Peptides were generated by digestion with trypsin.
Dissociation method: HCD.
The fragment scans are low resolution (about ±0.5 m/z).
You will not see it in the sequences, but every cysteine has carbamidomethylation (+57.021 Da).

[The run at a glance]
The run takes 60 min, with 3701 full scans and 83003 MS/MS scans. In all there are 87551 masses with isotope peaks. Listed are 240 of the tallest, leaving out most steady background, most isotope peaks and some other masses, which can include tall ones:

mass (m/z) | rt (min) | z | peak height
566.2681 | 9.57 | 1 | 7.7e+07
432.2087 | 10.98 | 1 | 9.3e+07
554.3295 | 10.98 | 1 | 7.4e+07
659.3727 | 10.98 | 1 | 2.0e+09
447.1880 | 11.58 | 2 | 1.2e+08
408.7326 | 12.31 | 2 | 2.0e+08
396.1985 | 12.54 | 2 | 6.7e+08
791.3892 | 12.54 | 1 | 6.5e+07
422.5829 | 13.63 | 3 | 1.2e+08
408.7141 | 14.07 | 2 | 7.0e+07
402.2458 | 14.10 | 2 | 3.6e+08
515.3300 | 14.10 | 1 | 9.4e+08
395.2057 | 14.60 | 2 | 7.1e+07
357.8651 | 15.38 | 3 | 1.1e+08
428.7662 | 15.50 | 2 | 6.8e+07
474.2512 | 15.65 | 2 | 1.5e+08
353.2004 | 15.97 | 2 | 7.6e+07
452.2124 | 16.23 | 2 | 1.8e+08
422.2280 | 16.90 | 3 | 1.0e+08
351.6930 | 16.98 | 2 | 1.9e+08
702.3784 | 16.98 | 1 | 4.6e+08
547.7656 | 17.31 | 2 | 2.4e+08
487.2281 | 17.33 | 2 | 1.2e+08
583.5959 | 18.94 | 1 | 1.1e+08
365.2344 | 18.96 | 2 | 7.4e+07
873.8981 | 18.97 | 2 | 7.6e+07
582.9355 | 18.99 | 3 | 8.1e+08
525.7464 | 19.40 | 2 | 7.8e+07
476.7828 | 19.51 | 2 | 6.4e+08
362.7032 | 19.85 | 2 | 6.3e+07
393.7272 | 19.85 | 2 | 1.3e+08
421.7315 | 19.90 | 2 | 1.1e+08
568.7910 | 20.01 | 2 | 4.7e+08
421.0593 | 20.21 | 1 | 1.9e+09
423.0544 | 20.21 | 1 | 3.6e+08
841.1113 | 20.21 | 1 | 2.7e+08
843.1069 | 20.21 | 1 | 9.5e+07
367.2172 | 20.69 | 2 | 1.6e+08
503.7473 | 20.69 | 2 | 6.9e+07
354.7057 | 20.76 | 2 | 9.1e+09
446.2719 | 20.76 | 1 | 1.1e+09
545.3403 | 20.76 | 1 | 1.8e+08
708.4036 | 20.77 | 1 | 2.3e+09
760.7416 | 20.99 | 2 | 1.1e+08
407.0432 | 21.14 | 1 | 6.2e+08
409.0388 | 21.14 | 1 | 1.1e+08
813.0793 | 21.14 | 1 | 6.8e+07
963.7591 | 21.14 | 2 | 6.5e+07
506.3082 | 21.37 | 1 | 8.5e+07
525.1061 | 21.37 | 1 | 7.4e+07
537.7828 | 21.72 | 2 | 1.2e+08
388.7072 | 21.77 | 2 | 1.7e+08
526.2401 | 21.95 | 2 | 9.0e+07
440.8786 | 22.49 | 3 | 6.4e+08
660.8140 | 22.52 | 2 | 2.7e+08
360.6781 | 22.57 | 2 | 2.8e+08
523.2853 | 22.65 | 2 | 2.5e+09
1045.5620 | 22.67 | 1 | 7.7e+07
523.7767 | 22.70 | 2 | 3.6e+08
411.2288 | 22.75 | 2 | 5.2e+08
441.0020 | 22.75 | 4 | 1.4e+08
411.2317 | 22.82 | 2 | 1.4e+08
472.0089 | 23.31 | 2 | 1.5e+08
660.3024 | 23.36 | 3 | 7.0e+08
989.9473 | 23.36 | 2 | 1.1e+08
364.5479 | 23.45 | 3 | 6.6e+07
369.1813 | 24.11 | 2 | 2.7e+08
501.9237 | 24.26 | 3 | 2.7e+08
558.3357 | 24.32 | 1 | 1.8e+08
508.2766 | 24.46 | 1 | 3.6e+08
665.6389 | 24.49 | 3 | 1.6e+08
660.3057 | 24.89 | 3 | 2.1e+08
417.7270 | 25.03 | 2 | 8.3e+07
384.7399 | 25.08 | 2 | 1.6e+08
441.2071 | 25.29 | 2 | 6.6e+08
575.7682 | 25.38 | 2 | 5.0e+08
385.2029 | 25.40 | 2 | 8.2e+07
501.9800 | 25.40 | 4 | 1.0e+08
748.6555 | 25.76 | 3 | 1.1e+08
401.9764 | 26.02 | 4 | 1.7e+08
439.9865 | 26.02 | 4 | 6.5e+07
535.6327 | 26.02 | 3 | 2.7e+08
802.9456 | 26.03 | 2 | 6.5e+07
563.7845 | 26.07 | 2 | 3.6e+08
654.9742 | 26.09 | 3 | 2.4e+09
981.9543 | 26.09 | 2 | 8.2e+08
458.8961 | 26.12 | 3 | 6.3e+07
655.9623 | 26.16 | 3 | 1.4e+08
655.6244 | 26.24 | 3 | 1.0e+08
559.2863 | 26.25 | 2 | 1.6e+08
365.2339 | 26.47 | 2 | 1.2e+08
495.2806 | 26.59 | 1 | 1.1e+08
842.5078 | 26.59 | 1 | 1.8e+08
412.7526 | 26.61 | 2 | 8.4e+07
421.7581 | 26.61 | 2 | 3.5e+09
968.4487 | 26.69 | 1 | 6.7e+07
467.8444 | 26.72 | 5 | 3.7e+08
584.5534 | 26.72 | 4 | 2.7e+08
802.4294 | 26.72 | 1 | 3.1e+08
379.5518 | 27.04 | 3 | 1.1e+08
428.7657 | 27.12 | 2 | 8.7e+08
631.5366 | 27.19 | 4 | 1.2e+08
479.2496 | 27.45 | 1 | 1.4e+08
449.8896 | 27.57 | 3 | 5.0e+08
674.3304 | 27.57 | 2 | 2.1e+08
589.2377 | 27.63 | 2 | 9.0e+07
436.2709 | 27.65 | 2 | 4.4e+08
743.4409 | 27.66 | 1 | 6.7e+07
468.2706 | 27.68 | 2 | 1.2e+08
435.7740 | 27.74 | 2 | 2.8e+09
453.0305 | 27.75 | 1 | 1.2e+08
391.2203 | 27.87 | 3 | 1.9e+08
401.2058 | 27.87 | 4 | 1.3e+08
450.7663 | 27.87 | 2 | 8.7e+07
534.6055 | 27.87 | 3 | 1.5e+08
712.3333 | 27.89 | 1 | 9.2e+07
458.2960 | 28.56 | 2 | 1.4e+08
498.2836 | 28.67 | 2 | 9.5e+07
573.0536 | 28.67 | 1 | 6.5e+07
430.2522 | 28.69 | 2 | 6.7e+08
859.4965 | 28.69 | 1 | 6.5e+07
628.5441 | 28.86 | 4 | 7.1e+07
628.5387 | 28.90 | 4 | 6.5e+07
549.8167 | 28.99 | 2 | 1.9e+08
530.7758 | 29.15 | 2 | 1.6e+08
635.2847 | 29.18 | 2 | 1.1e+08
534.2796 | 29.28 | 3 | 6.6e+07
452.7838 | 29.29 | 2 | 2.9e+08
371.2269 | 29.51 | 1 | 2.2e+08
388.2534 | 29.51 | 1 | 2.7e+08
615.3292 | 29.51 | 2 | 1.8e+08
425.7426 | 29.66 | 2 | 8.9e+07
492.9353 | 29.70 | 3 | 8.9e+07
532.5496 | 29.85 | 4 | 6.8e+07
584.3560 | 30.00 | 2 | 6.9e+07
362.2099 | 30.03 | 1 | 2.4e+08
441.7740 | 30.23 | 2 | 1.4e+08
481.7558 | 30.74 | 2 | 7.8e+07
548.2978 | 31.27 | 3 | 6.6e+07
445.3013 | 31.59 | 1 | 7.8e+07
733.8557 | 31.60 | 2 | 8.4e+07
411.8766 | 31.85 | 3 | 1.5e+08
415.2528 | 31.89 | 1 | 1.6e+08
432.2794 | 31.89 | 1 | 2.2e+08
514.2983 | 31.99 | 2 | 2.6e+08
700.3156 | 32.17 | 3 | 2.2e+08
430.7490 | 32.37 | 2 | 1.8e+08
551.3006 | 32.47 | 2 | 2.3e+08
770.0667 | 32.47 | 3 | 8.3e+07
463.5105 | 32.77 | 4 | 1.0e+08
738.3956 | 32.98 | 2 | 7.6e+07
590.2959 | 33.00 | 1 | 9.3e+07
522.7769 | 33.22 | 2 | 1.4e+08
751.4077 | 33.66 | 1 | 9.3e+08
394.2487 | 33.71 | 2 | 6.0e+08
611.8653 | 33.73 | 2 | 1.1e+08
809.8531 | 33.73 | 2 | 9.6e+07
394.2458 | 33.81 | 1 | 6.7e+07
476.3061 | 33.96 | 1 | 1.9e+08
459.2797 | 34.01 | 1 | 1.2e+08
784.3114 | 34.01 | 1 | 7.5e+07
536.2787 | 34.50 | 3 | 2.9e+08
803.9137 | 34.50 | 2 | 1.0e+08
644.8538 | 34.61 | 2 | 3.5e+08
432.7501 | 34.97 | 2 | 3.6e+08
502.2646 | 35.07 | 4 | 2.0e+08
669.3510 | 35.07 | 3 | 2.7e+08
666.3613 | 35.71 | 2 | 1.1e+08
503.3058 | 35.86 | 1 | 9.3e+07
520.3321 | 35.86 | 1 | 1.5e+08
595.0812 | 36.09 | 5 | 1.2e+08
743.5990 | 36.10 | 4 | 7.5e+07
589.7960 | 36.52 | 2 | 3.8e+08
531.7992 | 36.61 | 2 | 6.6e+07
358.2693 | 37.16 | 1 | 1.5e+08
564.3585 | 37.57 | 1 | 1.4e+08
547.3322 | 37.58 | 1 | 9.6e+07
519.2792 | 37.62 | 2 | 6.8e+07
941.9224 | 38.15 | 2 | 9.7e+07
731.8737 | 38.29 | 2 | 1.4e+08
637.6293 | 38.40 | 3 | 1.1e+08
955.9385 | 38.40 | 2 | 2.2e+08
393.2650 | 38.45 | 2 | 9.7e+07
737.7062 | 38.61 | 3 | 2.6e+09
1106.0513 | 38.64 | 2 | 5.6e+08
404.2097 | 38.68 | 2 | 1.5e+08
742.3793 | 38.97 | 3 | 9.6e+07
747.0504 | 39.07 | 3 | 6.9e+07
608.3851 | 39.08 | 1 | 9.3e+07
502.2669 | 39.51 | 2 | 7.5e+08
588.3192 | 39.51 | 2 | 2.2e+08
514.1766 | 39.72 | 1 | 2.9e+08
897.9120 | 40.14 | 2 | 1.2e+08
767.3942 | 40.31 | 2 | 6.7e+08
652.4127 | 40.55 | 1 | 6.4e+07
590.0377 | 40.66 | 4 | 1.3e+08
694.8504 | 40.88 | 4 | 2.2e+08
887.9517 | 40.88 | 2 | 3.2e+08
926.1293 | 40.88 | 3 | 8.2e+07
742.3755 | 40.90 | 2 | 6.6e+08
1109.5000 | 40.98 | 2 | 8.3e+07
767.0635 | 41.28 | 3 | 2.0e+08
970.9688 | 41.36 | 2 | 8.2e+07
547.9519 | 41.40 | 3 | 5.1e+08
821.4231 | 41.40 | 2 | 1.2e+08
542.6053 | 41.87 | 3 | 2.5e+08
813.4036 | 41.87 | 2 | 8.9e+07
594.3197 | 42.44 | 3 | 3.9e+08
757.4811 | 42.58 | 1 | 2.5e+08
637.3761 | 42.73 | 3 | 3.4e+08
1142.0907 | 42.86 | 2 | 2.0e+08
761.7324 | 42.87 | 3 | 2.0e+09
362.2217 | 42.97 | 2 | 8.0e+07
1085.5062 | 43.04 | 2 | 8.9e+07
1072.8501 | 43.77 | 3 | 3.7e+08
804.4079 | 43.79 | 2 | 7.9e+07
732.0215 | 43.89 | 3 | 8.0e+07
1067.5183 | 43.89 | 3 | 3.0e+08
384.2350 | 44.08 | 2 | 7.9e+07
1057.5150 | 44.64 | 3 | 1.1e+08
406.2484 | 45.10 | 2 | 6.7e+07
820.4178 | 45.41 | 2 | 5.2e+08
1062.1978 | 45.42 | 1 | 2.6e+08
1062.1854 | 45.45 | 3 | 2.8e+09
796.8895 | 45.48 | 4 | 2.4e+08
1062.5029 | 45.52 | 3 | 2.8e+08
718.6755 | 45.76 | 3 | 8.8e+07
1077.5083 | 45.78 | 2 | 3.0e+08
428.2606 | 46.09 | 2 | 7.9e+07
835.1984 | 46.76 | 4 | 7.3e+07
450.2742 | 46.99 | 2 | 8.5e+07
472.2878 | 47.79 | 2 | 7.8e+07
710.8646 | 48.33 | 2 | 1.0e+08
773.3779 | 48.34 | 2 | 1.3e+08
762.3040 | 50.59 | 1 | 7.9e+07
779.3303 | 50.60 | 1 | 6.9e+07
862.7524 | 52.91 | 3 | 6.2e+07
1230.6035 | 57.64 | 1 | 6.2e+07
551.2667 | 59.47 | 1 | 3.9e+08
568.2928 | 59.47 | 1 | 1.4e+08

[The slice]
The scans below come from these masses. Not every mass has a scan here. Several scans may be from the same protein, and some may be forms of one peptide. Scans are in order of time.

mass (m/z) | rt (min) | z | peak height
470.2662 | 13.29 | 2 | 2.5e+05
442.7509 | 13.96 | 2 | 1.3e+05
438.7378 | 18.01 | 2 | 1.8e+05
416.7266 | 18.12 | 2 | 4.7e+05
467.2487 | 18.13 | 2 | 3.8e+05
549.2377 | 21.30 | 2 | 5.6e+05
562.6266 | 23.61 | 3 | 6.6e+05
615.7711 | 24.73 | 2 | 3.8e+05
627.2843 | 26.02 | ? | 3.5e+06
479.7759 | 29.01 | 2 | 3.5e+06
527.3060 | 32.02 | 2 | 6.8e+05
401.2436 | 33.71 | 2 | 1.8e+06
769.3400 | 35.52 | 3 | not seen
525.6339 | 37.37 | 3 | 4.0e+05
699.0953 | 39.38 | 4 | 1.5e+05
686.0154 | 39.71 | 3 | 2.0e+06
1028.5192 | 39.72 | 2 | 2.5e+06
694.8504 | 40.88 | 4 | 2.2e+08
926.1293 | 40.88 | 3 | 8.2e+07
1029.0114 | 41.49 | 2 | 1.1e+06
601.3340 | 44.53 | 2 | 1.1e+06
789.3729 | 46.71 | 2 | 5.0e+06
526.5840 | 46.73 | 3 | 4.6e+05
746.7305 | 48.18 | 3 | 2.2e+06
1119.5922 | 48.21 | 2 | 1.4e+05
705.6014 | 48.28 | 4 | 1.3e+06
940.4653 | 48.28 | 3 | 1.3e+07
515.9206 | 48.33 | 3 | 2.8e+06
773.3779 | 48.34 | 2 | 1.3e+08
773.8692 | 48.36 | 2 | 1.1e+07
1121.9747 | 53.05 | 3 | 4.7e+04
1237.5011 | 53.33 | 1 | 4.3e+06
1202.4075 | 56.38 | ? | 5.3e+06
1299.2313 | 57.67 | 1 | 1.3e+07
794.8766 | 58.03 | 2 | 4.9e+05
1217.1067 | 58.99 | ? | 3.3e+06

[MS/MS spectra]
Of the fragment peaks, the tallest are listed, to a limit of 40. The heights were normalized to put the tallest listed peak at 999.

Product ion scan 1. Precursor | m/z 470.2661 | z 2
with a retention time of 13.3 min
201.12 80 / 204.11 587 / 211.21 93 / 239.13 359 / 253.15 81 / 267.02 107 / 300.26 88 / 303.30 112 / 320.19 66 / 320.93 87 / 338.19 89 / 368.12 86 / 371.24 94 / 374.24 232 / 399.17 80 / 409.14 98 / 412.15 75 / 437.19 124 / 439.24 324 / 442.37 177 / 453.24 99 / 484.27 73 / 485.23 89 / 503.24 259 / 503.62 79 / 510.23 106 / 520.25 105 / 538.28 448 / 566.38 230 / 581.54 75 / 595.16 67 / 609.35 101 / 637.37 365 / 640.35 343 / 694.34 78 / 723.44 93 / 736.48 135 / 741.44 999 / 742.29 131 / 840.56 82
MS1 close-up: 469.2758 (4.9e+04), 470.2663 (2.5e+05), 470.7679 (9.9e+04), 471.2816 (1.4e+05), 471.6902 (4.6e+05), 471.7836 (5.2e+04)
What each peak is: 204.11 [y2 +GK], 303.30 [y3 +V], 374.24 [y4 +A], 503.24 [y5 +E], 640.35 [y6 +H], 320.93 [y6^2+], 840.56 [y8 +LS], 300.26 [b3 +VLS], 437.19 [b4 +H], 566.38 [b5 +E], 637.37 [b6 +A], 736.48 [b7 +V], 485.23 [y5-18], 609.35 [a6]
Likeliest peptide: VLSHEAVGK
Confidence in the match: 99%
Next best: none

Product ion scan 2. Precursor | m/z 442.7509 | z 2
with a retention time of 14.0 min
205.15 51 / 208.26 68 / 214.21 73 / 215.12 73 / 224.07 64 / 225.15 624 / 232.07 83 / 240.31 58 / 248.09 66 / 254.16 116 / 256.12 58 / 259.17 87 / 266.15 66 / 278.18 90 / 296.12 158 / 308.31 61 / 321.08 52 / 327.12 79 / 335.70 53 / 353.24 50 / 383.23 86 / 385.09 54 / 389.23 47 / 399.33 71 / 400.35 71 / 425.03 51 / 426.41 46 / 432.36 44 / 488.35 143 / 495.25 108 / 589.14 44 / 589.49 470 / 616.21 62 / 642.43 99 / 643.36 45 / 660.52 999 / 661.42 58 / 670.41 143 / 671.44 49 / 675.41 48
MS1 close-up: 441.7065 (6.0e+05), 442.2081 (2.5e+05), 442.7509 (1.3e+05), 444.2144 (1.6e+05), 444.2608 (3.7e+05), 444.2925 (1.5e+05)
What each peak is: 389.23 [y3 +ITR], 488.35 [y4 +V], 589.49 [y5 +T], 660.52 [y6 +A], 225.15 [b2 +SH], 296.12 [b3 +A], 259.17 [y2-17], 642.43 [y6-18], 278.18 [b3-18], 661.42 [y6 iso1]
Likeliest peptide: SHATVITR
Confidence in the match: 99%
Next best: none

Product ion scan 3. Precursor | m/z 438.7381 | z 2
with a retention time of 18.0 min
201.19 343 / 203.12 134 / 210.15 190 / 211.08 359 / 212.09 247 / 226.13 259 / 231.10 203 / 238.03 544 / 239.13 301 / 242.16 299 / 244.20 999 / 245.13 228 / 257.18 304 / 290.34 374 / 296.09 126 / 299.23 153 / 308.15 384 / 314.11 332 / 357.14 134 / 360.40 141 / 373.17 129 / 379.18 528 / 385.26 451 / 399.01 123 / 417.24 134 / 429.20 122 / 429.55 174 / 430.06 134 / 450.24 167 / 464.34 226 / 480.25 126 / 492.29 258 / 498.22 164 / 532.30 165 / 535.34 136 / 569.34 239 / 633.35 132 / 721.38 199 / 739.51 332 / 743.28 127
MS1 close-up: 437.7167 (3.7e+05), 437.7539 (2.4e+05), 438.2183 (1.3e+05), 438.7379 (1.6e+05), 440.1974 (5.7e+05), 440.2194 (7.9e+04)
What each peak is: 257.18 [y2 +TH], 314.11 [y3 +G], 385.26 [y4 +A], 498.22 [y5 +I], 569.34 [y6 +A], 739.51 [y8 +GI], 308.15 [b3 +HGI], 379.18 [b4 +A], 492.29 [b5 +I], 721.38 [b8 +AGT], 296.09 [y3-18], 480.25 [y5-18], 464.34 [a5], 535.34 [a6]
Likeliest peptide: HGIAIAGTH
Confidence in the match: 99%
Next best: none

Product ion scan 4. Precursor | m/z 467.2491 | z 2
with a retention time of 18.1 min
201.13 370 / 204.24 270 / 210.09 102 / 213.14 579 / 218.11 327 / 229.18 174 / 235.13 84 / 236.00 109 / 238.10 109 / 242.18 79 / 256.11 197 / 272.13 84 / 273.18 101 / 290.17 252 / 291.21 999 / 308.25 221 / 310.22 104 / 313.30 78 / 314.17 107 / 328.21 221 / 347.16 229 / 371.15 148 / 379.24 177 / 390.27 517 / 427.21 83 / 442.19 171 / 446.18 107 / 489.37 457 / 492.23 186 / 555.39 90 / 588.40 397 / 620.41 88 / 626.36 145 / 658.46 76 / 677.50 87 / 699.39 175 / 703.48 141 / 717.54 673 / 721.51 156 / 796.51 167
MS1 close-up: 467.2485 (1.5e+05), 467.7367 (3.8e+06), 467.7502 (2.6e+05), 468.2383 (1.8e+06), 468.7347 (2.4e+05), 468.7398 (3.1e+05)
Compared with scan 3, the neutral mass is about 57.02 Da heavier. Recurring here: scan 3's b3, b4, b5 and b8. Moved by the same mass: scan 3's y2 to 314.17 (y3 here), y3 to 371.15 (y4 here), y4 to 442.19 (y5 here), y5 to 555.39 (y6 here), y6 to 626.36 (y7 here).
What each peak is: 213.14 [y2 +HG], 314.17 [y3 +T], 371.15 [y4 +G], 442.19 [y5 +A], 555.39 [y6 +I], 626.36 [y7 +A], 796.51 [y9 +GI], 308.25 [b3 +HGI], 379.24 [b4 +A], 492.23 [b5 +I], 620.41 [b7 +AG], 721.51 [b8 +T], 290.17 [b3-18], 703.48 [b8-18]
Likeliest peptide: HGIAIAGTHG
Confidence in the match: 99%
Next best: none

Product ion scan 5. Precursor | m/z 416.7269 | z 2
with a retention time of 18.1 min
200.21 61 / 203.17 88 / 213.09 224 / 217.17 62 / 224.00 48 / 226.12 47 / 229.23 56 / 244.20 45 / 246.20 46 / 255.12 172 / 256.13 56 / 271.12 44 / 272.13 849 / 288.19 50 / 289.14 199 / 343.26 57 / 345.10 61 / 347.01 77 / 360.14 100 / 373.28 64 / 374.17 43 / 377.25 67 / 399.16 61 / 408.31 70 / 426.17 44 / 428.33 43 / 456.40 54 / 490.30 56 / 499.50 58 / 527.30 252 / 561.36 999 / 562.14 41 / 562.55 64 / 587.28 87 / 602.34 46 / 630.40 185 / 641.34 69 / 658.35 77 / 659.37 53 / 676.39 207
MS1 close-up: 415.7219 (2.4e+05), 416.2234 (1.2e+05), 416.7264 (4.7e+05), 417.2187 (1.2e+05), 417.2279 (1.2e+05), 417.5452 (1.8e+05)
What each peak is: 377.25 [y3 +AMR], 490.30 [y4 +L], 561.36 [y5 +A], 676.39 [y6 +N(deam)], 272.13 [b2 +RN(deam)], 343.26 [b3 +A], 456.40 [b4 +L], 527.30 [b5 +A], 658.35 [b6 +M], 288.19 [y2-18], 289.14 [y2-17], 360.14 [y3-17], 255.12 [b2-17], 641.34 [b6-17], 244.20 [a2], 428.33 [a4], 630.40 [a6]
Likeliest peptide: RN(deam)ALAMR
Confidence in the match: 99%
Next best: none

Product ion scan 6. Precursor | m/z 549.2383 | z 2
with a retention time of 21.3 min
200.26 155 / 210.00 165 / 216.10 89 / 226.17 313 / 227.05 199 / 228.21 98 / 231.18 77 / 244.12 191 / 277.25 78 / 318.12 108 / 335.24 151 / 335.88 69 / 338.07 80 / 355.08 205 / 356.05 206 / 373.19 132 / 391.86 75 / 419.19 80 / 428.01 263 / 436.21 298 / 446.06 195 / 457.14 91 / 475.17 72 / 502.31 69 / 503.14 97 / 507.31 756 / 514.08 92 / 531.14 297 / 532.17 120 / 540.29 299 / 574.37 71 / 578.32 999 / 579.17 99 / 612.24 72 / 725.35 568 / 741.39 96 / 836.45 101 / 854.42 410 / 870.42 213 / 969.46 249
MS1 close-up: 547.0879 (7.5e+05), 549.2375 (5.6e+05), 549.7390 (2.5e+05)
What each peak is: 335.24 [y2 +CR], 436.21 [y3 +T], 507.31 [y4 +A], 578.32 [y5 +A], 725.35 [y6 +F], 854.42 [y7 +E], 428.01 [y7^2+], 969.46 [y8 +D], 244.12 [b2 +QD], 373.19 [b3 +E], 318.12 [y2-17], 419.19 [y3-17], 836.45 [y7-18], 226.17 [b2-18], 355.08 [b3-18], 356.05 [b3-17], 502.31 [b4-18], 503.14 [b4-17], 574.37 [b5-17], 216.10 [a2], 540.29 [prec-18^2+], 579.17 [y5 iso1]
Likeliest peptide: QDEFAATCR
Confidence in the match: 99%
Next best: none

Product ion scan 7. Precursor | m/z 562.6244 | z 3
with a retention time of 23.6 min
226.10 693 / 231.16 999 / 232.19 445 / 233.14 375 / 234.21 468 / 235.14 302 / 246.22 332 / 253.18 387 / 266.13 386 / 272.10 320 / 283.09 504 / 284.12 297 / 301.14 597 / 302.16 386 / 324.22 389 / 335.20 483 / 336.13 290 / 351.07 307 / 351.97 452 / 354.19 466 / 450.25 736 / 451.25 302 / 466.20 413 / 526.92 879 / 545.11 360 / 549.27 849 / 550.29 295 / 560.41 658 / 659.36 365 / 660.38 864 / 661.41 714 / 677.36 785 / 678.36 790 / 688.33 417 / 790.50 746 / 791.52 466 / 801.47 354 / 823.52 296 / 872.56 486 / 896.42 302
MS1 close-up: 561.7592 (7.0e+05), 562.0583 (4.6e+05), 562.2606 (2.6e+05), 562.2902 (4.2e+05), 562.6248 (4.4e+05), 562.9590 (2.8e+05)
What each peak is: 234.21 [y2 +SK], 335.20 [y3 +T], 450.25 [y4 +D], 549.27 [y5 +V], 677.36 [y6 +Q], 790.50 [y7 +L], 266.13 [b2 +KH], 246.22 [b4^2+ +PQ], 451.25 [y4 iso1], 550.29 [y5 iso1], 791.52 [y7 iso1]
Likeliest peptide: KHPQQEFLQVDTSK via the M+1 peak
Confidence in the match: 45%
Next best: KHPQQ(deam)EFLQVDTSK - 25%; KHPQ(deam)QEFLQVDTSK - 10%

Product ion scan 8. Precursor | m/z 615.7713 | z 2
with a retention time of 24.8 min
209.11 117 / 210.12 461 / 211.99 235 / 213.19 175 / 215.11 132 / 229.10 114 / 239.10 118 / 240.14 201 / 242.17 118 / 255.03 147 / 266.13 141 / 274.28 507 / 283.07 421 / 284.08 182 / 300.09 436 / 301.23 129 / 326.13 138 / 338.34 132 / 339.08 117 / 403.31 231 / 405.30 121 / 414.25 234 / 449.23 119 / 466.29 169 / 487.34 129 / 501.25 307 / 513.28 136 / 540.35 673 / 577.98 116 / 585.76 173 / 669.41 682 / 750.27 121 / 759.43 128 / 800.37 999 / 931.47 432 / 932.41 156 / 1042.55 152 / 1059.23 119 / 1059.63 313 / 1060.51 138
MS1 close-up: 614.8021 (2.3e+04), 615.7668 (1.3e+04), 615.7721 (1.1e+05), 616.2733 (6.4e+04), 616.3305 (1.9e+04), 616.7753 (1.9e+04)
What each peak is: 274.28 [y2 +VR], 403.31 [y3 +E], 540.35 [y4 +H], 669.41 [y5 +E], 800.37 [y6 +M], 931.47 [y7 +M], 466.29 [y7^2+], 1059.63 [y8 +Q], 300.09 [b2 +(carb)-QQ], 1042.55 [y8-17], 283.07 [b2-17], 414.25 [b3-17], 932.41 [y7 iso1], 1060.51 [y8 iso1]
Likeliest peptide: (carb)-QQMMEHEVR
Confidence in the match: 85%
Next best: none

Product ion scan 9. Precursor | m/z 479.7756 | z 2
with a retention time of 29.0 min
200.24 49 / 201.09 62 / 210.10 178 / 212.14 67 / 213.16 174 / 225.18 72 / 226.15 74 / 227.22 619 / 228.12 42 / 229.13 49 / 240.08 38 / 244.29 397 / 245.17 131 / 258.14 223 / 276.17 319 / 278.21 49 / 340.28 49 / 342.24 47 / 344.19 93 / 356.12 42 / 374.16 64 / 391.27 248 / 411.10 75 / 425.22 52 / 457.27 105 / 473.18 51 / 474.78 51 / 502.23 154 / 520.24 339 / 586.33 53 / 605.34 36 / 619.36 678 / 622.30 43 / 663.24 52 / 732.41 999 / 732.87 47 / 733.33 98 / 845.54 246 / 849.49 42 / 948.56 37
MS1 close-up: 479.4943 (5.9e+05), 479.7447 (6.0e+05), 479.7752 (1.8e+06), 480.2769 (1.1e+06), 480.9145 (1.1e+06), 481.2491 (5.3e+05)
What each peak is: 276.17 [y2 +EK], 391.27 [y3 +D], 520.24 [y4 +E], 619.36 [y5 +V], 732.41 [y6 +I], 845.54 [y7 +L], 227.22 [b2 +IL], 340.28 [b3 +I], 258.14 [y2-18], 374.16 [y3-17], 502.23 [y4-18]
Likeliest peptide: ILIVEDEK
Confidence in the match: 99%
Next best: none

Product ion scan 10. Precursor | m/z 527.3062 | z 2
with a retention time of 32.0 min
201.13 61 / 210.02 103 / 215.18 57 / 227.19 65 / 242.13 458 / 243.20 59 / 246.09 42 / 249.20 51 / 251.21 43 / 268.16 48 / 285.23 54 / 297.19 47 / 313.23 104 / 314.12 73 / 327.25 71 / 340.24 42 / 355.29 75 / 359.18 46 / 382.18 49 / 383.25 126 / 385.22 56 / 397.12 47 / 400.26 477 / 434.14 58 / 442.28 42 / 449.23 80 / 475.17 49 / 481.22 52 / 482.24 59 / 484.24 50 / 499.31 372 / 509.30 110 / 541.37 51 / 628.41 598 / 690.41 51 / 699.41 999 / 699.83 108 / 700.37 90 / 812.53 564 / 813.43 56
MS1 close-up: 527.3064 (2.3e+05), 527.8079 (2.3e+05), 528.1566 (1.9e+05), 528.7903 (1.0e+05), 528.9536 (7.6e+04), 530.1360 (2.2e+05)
What each peak is: 400.26 [y4], 499.31 [y5 +V], 628.41 [y6 +Q(deam)], 699.41 [y7 +A], 812.53 [y8 +L], 242.13 [b3 +AGI], 355.29 [b4 +L], 215.18 [y2-17], 285.23 [y3-18], 382.18 [y4-18], 383.25 [y4-17], 482.24 [y5-17], 327.25 [a4], 813.43 [y8 iso1]
Likeliest peptide: AGILAQ(deam)VPAGR
Confidence in the match: 99%
Next best: none

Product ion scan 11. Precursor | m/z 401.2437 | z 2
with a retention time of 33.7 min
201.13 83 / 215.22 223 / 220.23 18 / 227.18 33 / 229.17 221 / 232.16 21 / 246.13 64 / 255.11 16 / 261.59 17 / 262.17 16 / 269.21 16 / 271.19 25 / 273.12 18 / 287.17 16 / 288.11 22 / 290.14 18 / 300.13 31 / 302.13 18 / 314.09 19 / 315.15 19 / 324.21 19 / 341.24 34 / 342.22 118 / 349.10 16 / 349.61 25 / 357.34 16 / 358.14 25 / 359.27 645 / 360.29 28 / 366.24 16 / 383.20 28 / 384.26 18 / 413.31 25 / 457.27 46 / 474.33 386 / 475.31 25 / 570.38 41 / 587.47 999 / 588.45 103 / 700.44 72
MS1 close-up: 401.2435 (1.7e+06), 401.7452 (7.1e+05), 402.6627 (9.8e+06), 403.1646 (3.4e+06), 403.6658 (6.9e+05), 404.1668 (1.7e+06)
What each peak is: 246.13 [y2 +AR], 359.27 [y3 +L], 474.33 [y4 +D], 587.47 [y5 +L], 700.44 [y6 +L], 215.22 [b2 +TL], 229.17 [y2-17], 341.24 [y3-18], 342.22 [y3-17], 457.27 [y4-17], 570.38 [y5-17], 360.29 [y3 iso1], 475.31 [y4 iso1], 588.45 [y5 iso1]
Likeliest peptide: TLLDLAR
Confidence in the match: 50%
Next best: TILDLAR - 50%
I/L variants: identical fragment masses.

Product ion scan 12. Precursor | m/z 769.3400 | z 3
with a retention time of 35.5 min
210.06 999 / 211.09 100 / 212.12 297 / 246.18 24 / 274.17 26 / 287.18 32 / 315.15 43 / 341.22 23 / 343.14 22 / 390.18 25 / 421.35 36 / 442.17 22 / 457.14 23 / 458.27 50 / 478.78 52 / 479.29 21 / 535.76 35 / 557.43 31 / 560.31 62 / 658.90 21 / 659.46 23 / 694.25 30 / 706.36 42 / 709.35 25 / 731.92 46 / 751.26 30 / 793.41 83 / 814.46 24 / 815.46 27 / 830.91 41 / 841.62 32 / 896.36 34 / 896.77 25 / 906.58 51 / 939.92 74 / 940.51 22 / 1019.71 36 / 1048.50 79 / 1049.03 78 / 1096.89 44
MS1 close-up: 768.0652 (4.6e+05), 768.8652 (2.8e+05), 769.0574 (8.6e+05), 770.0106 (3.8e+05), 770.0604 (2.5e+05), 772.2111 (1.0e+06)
What each peak is: 458.27 [y4], 841.62 [y7 +RLN], 421.35 [y7^2+], 478.78 [y8^2+ +D], 658.90 [y11^2+ +MN(deam)N], 694.25 [y12^2+ +A], 830.91 [y14^2+ +CL], 896.36 [y15^2+ +M], 939.92 [y16^2+ +S], 1048.50 [y18^2+ +GC]
Likeliest peptide: LPGCSMCLAMN(deam)NDRLNPGER
Confidence in the match: 65%
Next best: LPGCSMCLAMNN(deam)DRLNPGER - 25%
These differ only in where the modification sits.

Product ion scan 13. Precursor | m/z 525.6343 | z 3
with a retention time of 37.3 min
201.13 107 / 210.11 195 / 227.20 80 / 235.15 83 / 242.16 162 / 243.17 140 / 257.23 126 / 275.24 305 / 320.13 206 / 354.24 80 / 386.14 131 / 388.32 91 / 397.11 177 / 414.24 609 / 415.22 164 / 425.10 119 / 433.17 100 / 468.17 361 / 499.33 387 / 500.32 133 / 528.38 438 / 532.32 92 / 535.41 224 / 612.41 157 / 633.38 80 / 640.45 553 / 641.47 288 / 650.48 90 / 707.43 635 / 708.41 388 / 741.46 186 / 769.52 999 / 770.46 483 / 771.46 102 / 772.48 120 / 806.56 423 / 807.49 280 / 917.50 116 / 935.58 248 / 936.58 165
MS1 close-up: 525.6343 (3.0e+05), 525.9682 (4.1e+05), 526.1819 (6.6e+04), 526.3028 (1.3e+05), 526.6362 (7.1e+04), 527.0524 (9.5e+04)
What each peak is: 275.24 [y2 +KK], 388.32 [y3 +L], 535.41 [y4 +F], 650.48 [y5 +D], 707.43 [y6 +G], 354.24 [y6^2+], 806.56 [y7 +V], 935.58 [y8 +E], 468.17 [y8^2+], 414.24 [b3 +REQ], 640.45 [b5 +LL], 769.52 [b6 +E], 257.23 [y2-18], 633.38 [y5-17], 499.33 [a4], 612.41 [a5], 415.22 [b3 iso1], 641.47 [b5 iso1], 770.46 [b6 iso1], 807.49 [y7 iso1], 936.58 [y8 iso1]
Likeliest peptide: REQLLEVGDFLKK
Confidence in the match: 99%
Next best: none

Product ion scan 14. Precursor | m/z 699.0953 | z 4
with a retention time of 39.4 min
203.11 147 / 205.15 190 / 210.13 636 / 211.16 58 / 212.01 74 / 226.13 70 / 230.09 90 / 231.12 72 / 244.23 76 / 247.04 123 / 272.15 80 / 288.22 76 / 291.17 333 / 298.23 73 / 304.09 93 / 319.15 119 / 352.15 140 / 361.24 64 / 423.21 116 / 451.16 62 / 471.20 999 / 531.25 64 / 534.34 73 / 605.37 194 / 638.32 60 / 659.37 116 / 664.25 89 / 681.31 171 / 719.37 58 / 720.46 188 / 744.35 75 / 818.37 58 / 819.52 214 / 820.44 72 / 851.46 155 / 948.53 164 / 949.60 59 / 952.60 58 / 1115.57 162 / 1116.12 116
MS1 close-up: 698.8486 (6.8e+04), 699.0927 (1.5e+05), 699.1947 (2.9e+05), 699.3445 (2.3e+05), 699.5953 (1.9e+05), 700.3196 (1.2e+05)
What each peak is: 534.34 [y4], 605.37 [y5 +A], 720.46 [y6 +D], 819.52 [y7 +V], 948.53 [y8 +E], 1115.57 [y21^2+], 744.35 [y21^3+], 247.04 [b2 +VM(ox)], 304.09 [b3 +G], 451.16 [b4 +F], 659.37 [b19^3+], 272.15 [y2-18], 423.21 [a4], 820.44 [y7 iso1], 949.60 [y8 iso1]
Likeliest peptide: VM(ox)GFIGGTSDRPAPISDKEVDAIMN(deam)R
Confidence in the match: 85%
Next best: none

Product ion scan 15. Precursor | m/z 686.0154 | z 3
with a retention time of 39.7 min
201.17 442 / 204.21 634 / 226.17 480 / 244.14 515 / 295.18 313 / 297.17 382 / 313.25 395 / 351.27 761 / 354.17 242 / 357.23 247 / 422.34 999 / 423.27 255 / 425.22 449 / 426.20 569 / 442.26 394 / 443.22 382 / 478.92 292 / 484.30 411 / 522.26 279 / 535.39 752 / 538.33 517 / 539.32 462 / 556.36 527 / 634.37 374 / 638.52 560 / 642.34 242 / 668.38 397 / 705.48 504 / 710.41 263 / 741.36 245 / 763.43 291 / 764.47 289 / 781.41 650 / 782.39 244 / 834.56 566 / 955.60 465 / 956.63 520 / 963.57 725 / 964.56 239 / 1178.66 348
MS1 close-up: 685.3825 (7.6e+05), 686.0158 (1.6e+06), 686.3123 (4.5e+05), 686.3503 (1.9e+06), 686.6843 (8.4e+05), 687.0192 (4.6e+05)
What each peak is: 204.21 [y2 +GK], 351.27 [y3 +F], 422.34 [y4 +A], 535.39 [y5 +I], 634.37 [y6 +V], 705.48 [y7 +A], 834.56 [y8 +E], 963.57 [y9 +E], 1178.66 [y11 +SQ], 638.52 [y12^2+ +P], 556.36 [b5], 710.41 [b7 +PG], 781.41 [b8 +A], 955.60 [b19^2+], 297.17 [b3-17], 425.22 [b4-18], 426.20 [b4-17], 763.43 [b8-18], 538.33 [b5-18 or b11-18^2+], 423.27 [y4 iso1], 782.39 [b8 iso1]
Likeliest peptide: QANELPGAPSQEEAVIAFGK
Confidence in the match: 99%
Next best: none

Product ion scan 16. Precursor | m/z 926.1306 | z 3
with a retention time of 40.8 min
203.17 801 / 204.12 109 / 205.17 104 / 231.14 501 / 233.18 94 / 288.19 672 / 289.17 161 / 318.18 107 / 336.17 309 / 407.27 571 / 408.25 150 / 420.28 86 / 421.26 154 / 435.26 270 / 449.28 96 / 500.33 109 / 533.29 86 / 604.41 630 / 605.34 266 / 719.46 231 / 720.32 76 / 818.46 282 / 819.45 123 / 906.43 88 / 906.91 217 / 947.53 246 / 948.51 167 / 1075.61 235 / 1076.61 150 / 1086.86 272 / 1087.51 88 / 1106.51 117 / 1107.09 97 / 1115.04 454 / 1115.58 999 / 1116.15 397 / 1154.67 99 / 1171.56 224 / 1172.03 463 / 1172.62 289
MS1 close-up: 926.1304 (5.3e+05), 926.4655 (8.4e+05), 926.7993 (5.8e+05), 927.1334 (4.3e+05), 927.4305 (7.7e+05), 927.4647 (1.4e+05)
What each peak is: 289.17 [y2 +NR], 420.28 [y3 +M], 533.29 [y4 +I], 604.41 [y5 +A], 719.46 [y6 +D], 818.46 [y7 +V], 947.53 [y8 +E], 1075.61 [y9 +K], 1115.04 [y21^2+], 1172.03 [y22^2+ +I], 231.14 [b2 +VM], 288.19 [b3 +G], 435.26 [b4 +F], 1087.51 [b21^2+], 1172.62 [y10-18], 203.17 [a2], 407.27 [a4], 906.43 [y16^2+ or b18-18^2+], 720.32 [y6 iso1], 819.45 [y7 iso1], 948.51 [y8 iso1], 1076.61 [y9 iso1]
Likeliest peptide: VMGFIGGTSDRPAPISDKEVDAIMNR
Confidence in the match: 99%
Next best: none

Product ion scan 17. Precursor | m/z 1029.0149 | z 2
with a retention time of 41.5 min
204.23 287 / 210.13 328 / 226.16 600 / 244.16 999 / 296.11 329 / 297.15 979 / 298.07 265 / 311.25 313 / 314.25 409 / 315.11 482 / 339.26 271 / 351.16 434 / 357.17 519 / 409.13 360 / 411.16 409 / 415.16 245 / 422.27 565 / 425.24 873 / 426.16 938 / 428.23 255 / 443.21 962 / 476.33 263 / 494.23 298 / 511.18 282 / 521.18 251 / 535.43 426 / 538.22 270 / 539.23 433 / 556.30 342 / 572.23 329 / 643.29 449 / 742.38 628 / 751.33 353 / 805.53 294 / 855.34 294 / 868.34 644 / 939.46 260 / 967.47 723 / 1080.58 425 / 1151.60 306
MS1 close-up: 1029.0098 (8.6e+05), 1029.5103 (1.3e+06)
Relative to scan 15, the neutral mass is about 0.99 Da heavier. Shared peaks include that scan's b5, y2, y3, y4 and y5.
What each peak is: 204.23 [y2 +GK], 351.16 [y3 +F], 422.27 [y4 +A], 535.43 [y5 +I], 751.33 [y15^2+], 314.25 [b3 +QAN], 443.21 [b4 +E], 556.30 [b5 +L], 296.11 [b3-18], 297.15 [b3-17], 425.24 [b4-18], 426.16 [b4-17], 538.22 [b5-18], 539.23 [b5-17], 415.16 [a4]
Likeliest peptide: QANELPGAPSQ(deam)EEAVIAFGK
Confidence in the match: 65%
Next best: QANELPGAPSQEEAVIAFGK via the M+1 peak - 15%
The extra dalton could be deamidation or an isotope peak.

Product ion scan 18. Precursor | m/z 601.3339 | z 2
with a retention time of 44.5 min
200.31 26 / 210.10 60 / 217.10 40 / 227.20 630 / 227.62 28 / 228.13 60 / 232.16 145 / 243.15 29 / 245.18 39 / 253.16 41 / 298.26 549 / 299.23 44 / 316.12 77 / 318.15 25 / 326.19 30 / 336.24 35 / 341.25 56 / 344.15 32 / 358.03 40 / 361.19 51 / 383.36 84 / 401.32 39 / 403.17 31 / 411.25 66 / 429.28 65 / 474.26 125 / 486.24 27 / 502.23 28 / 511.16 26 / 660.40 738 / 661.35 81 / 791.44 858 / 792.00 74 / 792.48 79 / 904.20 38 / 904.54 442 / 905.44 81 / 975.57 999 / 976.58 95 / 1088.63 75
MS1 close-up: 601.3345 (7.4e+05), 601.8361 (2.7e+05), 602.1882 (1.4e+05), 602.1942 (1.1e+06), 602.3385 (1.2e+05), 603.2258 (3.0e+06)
What each peak is: 232.16 [y2 +GR], 361.19 [y3 +E], 474.26 [y4 +L], 660.40 [y6 +GE], 791.44 [y7 +M], 904.54 [y8 +I], 975.57 [y9 +A], 1088.63 [y10 +L], 227.20 [b2 +LL], 298.26 [b3 +A], 411.25 [b4 +I], 344.15 [y3-17], 383.36 [a4], 661.35 [y6 iso1], 905.44 [y8 iso1], 976.58 [y9 iso1]
Likeliest peptide: LLAIMGELEGR
Confidence in the match: 99%
Next best: none

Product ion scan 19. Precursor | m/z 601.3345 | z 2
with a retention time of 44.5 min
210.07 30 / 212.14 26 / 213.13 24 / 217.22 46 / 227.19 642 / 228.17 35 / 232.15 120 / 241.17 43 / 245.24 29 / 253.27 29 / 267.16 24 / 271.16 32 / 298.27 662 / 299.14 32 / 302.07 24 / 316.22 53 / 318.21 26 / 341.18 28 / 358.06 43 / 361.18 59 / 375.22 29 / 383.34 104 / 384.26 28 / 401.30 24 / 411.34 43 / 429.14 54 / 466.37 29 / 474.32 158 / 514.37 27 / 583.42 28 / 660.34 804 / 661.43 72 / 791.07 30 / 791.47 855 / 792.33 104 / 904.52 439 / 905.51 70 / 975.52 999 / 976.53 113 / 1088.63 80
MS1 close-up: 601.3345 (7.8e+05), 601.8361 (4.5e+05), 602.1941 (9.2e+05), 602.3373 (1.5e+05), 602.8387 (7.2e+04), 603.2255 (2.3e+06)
The same precursor as scan 18 and at about the same time. Shared peaks include that scan's y2, y3, y4, y6, y7, y8, y9 and y10.
What each peak is: 232.15 [y2 +GR], 361.18 [y3 +E], 474.32 [y4 +L], 660.34 [y6 +GE], 791.47 [y7 +M], 904.52 [y8 +I], 975.52 [y9 +A], 1088.63 [y10 +L], 227.19 [b2 +LL], 298.27 [b3 +A], 411.34 [b4 +I], 383.34 [a4], 514.37 [a5], 661.43 [y6 iso1], 792.33 [y7 iso1], 905.51 [y8 iso1], 976.53 [y9 iso1]
Likeliest peptide: LLAIMGELEGR
Confidence in the match: 99%
Next best: none

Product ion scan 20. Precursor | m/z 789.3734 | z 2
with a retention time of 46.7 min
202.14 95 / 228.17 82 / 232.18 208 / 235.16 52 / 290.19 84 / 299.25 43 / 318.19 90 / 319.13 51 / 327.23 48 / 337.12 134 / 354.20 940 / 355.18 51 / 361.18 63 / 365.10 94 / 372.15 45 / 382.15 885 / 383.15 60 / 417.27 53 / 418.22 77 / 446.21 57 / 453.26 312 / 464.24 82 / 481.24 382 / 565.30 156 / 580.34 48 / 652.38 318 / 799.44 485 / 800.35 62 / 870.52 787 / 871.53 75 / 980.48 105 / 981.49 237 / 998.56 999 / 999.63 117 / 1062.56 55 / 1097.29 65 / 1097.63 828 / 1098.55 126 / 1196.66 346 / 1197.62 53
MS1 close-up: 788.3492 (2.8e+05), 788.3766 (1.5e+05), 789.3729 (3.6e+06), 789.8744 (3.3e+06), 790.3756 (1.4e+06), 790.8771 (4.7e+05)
What each peak is: 232.18 [y2 +GR], 361.18 [y3 +E], 565.30 [y5 +GF], 652.38 [y6 +S], 799.44 [y7 +F], 870.52 [y8 +A], 998.56 [y9 +Q], 1097.63 [y10 +V], 1196.66 [y11 +V], 382.15 [b2 +W(diox)Y], 481.24 [b3 +V], 580.34 [b4 +V], 980.48 [y9-18], 981.49 [y9-17], 464.24 [b3-17], 354.20 [a2], 453.26 [a3], 383.15 [b2 iso1], 800.35 [y7 iso1], 871.53 [y8 iso1], 999.63 [y9 iso1], 1098.55 [y10 iso1], 1197.62 [y11 iso1]
Likeliest peptide: W(diox)YVVQAFSGFEGR
Confidence in the match: 90%
Next best: none

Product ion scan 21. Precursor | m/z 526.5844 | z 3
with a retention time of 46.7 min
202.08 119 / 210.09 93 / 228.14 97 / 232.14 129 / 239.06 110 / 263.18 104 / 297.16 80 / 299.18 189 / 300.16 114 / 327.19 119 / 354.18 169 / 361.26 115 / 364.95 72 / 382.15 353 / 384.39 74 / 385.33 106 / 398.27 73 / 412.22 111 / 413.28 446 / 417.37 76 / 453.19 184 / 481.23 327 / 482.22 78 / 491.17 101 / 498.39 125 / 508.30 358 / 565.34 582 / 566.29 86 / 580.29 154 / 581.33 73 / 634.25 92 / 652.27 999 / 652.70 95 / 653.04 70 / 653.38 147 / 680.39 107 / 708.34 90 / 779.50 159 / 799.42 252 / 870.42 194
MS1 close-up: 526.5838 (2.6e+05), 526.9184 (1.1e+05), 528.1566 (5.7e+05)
The same neutral mass as scan 20, in a different charge state and at about the same time. Shared peaks include scan 20's b3, b4, y2, y3, y5, y6, y7 and y8.
What each peak is: 232.14 [y2 +GR], 361.26 [y3 +E], 508.30 [y4 +F], 565.34 [y5 +G], 652.27 [y6 +S], 799.42 [y7 +F], 870.42 [y8 +A], 382.15 [b2 +W(diox)Y], 481.23 [b3 +V], 580.29 [b4 +V], 708.34 [b5 +Q], 779.50 [b6 +A], 498.39 [b8-18^2+], 354.18 [a2], 453.19 [a3], 680.39 [y12^2+ or a5], 482.22 [b3 iso1], 566.29 [y5 iso1], 581.33 [b4 iso1]
Likeliest peptide: W(diox)YVVQAFSGFEGR
Confidence in the match: 90%
Next best: none

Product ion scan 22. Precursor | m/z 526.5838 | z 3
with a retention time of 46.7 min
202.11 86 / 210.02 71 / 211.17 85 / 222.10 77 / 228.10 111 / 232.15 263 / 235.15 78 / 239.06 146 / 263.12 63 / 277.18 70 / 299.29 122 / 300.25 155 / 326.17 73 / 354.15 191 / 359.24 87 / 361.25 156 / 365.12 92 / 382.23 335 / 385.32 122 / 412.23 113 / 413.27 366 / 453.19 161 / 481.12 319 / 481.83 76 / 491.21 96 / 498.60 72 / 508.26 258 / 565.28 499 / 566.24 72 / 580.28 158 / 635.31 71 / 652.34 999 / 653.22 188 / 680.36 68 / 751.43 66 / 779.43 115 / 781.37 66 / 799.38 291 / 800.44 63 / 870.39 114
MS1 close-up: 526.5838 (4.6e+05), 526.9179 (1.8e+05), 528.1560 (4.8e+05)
Same precursor as scan 21 and at about the same time. The peaks in common include that scan's b6, y2, y3, y4, y5, y6, y7 and y8.
What each peak is: 232.15 [y2 +GR], 361.25 [y3 +E], 508.26 [y4 +F], 565.28 [y5 +G], 652.34 [y6 +S], 799.38 [y7 +F], 870.39 [y8 +A], 382.23 [b2 +W(diox)Y], 481.12 [b3 +V], 580.28 [b4 +V], 779.43 [b6 +QA], 635.31 [y6-17], 781.37 [y7-18], 354.15 [a2], 453.19 [a3], 566.24 [y5 iso1], 653.22 [y6 iso1], 800.44 [y7 iso1]
Likeliest peptide: W(diox)YVVQAFSGFEGR
Confidence in the match: 90%
Next best: none

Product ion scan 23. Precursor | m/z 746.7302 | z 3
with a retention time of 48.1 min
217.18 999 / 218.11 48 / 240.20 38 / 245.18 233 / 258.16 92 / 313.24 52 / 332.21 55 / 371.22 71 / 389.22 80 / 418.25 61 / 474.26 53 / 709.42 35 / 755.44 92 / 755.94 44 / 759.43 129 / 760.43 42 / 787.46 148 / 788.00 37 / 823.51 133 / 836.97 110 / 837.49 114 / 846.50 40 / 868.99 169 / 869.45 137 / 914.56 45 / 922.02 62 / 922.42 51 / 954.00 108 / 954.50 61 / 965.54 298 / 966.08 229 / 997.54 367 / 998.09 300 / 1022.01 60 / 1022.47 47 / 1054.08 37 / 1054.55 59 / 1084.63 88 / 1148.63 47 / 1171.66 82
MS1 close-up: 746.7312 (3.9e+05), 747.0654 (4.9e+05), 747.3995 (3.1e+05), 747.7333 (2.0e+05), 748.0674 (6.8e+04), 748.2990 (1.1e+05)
What each peak is: 823.51 [y6], 1148.63 [y9 +PLD], 709.42 [y11^2+ +LR], 787.46 [y13^2+ +GV], 868.99 [y14^2+ +Y], 954.00 [y16^2+ +GL], 997.54 [y17^2+ +S], 1054.08 [y18^2+ +L], 245.18 [b2 +ML], 332.21 [b3 +S], 389.22 [b4 +G], 418.25 [y3-17], 371.22 [b4-18], 755.94 [b14-18^2+], 217.18 [a2], 474.26 [a5]
Likeliest peptide: MLSGLYGVLRPLDLM(ox)QPYR
Confidence in the match: 99%
Next best: none

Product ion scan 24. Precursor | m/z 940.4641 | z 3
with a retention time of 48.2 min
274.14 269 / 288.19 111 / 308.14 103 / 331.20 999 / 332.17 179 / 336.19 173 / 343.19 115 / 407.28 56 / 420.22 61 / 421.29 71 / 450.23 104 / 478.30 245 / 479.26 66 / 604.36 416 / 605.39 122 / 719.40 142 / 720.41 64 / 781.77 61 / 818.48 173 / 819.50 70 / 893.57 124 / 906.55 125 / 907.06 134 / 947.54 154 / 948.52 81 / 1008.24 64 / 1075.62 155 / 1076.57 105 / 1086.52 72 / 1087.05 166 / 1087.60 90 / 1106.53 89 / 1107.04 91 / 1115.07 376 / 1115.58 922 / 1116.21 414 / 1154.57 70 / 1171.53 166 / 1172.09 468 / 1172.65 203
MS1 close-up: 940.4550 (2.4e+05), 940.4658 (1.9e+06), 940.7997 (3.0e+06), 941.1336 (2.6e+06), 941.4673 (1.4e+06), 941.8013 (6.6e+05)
Relative to scan 16, this peptide measures about 43.00 Da heavier. The peaks in common include that scan's y3, y5, y6, y7, y8, y9, y21^2+ and y22^2+. Moved by the same mass: that scan's b2 to 274.14, b3 to 331.20, b4 to 478.30.
What each peak is: 420.22 [y3 +MNR], 604.36 [y5 +AI], 719.40 [y6 +D], 818.48 [y7 +V], 947.54 [y8 +E], 1075.62 [y9 +K], 906.55 [y16^2+], 1086.52 [y20^2+], 1115.07 [y21^2+ +G], 1172.09 [y22^2+ +I], 781.77 [y22^3+], 274.14 [b2 +(carb)-VM], 331.20 [b3 +G], 478.30 [b4 +F], 893.57 [b9], 1172.65 [y10-18], 450.23 [a4], 479.26 [b4 iso1], 605.39 [y5 iso1], 720.41 [y6 iso1], 948.52 [y8 iso1], 1076.57 [y9 iso1]
Likeliest peptide: (carb)-VMGFIGGTSDRPAPISDKEVDAIMNR
Confidence in the match: 85%
Next best: none

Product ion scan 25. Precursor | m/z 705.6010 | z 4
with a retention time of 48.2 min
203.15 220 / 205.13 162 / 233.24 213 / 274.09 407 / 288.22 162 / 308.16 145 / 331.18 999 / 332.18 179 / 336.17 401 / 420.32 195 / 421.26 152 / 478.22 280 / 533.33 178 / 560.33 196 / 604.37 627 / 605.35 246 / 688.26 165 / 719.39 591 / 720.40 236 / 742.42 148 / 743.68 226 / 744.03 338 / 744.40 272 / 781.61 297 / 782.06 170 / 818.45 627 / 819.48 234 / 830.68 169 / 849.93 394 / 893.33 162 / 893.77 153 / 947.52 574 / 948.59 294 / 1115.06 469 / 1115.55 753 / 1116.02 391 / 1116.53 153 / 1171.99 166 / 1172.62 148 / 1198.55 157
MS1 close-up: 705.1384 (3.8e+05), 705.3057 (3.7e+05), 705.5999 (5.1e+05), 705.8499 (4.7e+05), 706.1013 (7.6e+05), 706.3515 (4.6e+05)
What each peak is: 420.32 [y3 +MNR], 533.33 [y4 +I], 604.37 [y5 +A], 719.39 [y6 +D], 818.45 [y7 +V], 947.52 [y8 +E], 744.40 [y13^2+], 1115.55 [y21^2+], 744.03 [y21^3+], 1171.99 [y22^2+ +I], 781.61 [y22^3+], 830.68 [y23^3+ +F], 274.09 [b2 +(carb)-VM], 331.18 [b3 +G], 478.22 [b4 +F], 1172.62 [y10-18], 893.33 [b9 or y25^3+], 605.35 [y5 iso1], 720.40 [y6 iso1], 819.48 [y7 iso1], 948.59 [y8 iso1]
Likeliest peptide: (carb)-VMGFIGGTSDRPAPISDKEVDAIMNR
Confidence in the match: 35%
Next best: none

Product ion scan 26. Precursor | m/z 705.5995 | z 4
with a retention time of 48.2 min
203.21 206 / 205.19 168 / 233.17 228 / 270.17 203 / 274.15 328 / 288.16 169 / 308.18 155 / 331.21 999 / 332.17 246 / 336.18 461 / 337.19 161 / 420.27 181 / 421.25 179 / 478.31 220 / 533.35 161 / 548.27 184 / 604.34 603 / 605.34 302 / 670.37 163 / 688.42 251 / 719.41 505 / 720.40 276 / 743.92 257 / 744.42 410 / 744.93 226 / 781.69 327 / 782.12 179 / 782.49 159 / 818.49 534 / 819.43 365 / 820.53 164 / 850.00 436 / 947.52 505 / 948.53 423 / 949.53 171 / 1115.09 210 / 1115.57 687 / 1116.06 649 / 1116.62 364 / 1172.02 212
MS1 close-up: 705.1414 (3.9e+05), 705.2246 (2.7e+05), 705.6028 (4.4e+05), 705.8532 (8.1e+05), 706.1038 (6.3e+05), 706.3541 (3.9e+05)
What each peak is: 420.27 [y3 +MNR], 533.35 [y4 +I], 604.34 [y5 +A], 719.41 [y6 +D], 818.49 [y7 +V], 947.52 [y8 +E], 744.42 [y13^2+], 1115.09 [y21^2+], 1172.02 [y22^2+ +I], 781.69 [y22^3+], 274.15 [b2 +(carb)-VM], 331.21 [b3 +G], 478.31 [b4 +F], 605.34 [y5 iso1], 720.40 [y6 iso1], 819.43 [y7 iso1]
Likeliest peptide: (carb)-VMGFIGGTSDRPAPISDKEVDAIMNR
Confidence in the match: 30%
Next best: none

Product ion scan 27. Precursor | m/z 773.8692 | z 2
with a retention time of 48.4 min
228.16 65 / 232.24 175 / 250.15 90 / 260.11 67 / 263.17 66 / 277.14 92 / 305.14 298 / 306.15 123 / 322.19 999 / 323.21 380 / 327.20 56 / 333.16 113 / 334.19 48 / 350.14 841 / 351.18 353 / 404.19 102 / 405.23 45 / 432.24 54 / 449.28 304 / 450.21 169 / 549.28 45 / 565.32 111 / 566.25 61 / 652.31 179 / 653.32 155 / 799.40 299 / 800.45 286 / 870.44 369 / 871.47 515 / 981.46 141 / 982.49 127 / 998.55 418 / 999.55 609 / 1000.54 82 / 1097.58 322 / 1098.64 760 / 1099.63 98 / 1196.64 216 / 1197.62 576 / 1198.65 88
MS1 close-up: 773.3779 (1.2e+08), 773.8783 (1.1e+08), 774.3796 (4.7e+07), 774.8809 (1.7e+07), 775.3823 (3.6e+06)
Relative to scan 22, the neutral mass is about 31.01 Da lighter. The peaks in common include scan 22's y2, y5, y6, y7 and y8.
What each peak is: 232.24 [y2 +GR], 565.32 [y5 +GFE], 652.31 [y6 +S], 799.40 [y7 +F], 870.44 [y8 +A], 999.55 [y9 +Q(deam)], 1098.64 [y10 +V], 1197.62 [y11 +V], 350.14 [b2 +WY], 449.28 [b3 +V], 981.46 [y9-18], 333.16 [b2-17], 432.24 [b3-17], 322.19 [a2], 1000.54 [y9 iso1], 1099.63 [y10 iso1], 1198.65 [y11 iso1]
Likeliest peptide: WYVVQ(deam)AFSGFEGR
Confidence in the match: 70%
Next best: none

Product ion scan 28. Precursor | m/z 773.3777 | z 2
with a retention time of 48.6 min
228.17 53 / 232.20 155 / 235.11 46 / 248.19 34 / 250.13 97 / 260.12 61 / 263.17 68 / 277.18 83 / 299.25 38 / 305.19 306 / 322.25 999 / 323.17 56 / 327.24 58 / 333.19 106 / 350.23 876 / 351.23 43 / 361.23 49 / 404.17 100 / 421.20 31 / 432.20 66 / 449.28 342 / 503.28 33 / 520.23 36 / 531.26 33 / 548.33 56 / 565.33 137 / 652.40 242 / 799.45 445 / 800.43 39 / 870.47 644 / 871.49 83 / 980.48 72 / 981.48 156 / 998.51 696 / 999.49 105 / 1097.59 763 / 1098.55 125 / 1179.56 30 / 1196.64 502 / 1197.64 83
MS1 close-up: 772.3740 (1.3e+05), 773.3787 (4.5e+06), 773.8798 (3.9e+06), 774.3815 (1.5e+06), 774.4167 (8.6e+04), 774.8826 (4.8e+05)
Relative to scan 22, this peptide measures about 31.99 Da lighter. Shared peaks include that scan's y2, y3, y5, y6, y7 and y8. Moved by the same mass: that scan's b2 to 350.23, b3 to 449.28.
What each peak is: 232.20 [y2 +GR], 361.23 [y3 +E], 565.33 [y5 +GF], 652.40 [y6 +S], 799.45 [y7 +F], 870.47 [y8 +A], 998.51 [y9 +Q], 1097.59 [y10 +V], 1196.64 [y11 +V], 350.23 [b2 +WY], 449.28 [b3 +V], 980.48 [y9-18], 1179.56 [y11-17], 333.19 [b2-17], 432.20 [b3-17], 531.26 [b4-17], 322.25 [a2], 421.20 [a3], 520.23 [a4], 981.48 [b8 or y9-17], 351.23 [b2 iso1], 800.43 [y7 iso1], 871.49 [y8 iso1], 999.49 [y9 iso1], 1098.55 [y10 iso1], 1197.64 [y11 iso1]
Likeliest peptide: WYVVQAFSGFEGR
Confidence in the match: 99%
Next best: none

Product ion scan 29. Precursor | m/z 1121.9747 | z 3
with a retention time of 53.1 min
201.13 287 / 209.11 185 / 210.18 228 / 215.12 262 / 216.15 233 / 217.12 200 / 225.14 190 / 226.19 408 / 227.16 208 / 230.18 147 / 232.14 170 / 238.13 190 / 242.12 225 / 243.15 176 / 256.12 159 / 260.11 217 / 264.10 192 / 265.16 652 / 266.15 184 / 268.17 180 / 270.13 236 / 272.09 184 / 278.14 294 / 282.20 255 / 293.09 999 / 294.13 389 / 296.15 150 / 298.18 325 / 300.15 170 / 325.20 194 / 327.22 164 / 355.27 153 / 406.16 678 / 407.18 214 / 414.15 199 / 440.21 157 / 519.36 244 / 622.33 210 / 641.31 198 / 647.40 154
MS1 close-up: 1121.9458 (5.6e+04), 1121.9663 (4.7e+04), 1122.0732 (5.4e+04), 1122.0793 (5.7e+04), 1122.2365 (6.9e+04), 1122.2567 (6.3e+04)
What each peak is: 355.27 [y3 +HAK], 298.18 [b3 +AIL], 201.13 [y2-17], 270.13 [a3 or y5^2+]
Likeliest peptide: AILQQLSQYPVSTRLSLNGTIIVGRDIAHAK via the M+1 peak
Confidence in the match: 40%
Next best: none

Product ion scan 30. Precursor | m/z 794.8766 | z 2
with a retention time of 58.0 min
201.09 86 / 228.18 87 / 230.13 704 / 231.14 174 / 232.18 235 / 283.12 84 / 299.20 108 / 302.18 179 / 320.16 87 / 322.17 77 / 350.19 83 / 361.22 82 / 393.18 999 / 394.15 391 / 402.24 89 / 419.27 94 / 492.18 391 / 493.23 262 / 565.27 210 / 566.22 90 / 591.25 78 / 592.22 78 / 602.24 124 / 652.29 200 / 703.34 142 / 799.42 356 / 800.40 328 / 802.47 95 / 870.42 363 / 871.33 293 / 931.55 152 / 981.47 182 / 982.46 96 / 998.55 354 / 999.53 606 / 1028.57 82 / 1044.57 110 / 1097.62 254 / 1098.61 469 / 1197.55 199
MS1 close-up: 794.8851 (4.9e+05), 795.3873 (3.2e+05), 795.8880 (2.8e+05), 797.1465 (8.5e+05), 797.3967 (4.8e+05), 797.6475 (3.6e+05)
Compared with scan 28, the neutral mass is about 43.00 Da heavier. Recurring here: that scan's y2, y3, y5, y6, y7, y8, y9 and y10. Moved by the same mass: that scan's b2 to 393.18, b3 to 492.18.
What each peak is: 232.18 [y2 +GR], 361.22 [y3 +E], 565.27 [y5 +GF], 652.29 [y6 +S], 799.42 [y7 +F], 870.42 [y8 +A], 998.55 [y9 +Q], 1097.62 [y10 +V], 230.13 [b1 +(carb)-W], 393.18 [b2 +Y], 492.18 [b3 +V], 591.25 [b4 +V], 981.47 [y9-17], 566.22 [y5 iso1], 982.46 [y9-17 iso1]
Likeliest peptide: (carb)-WYVVQAFSGFEGR
Confidence in the match: 90%
Next best: none

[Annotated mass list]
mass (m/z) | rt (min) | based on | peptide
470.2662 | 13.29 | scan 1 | VLSHEAVGK
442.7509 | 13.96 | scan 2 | SHATVITR
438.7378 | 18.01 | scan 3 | HGIAIAGTH
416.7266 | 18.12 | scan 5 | RN(deam)ALAMR
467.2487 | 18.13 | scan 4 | HGIAIAGTHG
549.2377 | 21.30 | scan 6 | QDEFAATCR
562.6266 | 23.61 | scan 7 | KHPQQEFLQVDTSK via the M+1 peak (modification uncertain)
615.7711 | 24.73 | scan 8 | (carb)-QQMMEHEVR
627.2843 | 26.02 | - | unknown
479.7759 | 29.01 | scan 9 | ILIVEDEK
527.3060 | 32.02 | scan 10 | AGILAQ(deam)VPAGR
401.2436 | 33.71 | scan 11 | TLLDLAR (I or L uncertain)
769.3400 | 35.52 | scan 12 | LPGCSMCLAMN(deam)NDRLNPGER (site uncertain)
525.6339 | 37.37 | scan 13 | REQLLEVGDFLKK
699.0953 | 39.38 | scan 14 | VM(ox)GFIGGTSDRPAPISDKEVDAIMN(deam)R
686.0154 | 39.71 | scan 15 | QANELPGAPSQEEAVIAFGK
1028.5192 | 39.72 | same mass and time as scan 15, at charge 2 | QANELPGAPSQEEAVIAFGK
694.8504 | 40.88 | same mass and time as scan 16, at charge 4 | VMGFIGGTSDRPAPISDKEVDAIMNR
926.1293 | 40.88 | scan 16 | VMGFIGGTSDRPAPISDKEVDAIMNR
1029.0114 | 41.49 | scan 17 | QANELPGAPSQ(deam)EEAVIAFGK (uncertain)
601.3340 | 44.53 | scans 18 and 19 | LLAIMGELEGR
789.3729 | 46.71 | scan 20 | W(diox)YVVQAFSGFEGR
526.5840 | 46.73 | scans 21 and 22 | W(diox)YVVQAFSGFEGR
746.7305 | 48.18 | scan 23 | MLSGLYGVLRPLDLM(ox)QPYR
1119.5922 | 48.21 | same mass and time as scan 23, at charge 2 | MLSGLYGVLRPLDLM(ox)QPYR
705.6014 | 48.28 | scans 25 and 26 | (carb)-VMGFIGGTSDRPAPISDKEVDAIMNR (only a guess)
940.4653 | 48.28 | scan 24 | (carb)-VMGFIGGTSDRPAPISDKEVDAIMNR
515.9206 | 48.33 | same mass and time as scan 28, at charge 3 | WYVVQAFSGFEGR
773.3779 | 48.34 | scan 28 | WYVVQAFSGFEGR
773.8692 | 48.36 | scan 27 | WYVVQ(deam)AFSGFEGR (uncertain)
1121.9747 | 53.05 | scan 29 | AILQQLSQYPVSTRLSLNGTIIVGRDIAHAK via the M+1 peak (only a guess)
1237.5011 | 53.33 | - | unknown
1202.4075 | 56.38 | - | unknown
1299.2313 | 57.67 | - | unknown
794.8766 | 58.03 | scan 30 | (carb)-WYVVQAFSGFEGR
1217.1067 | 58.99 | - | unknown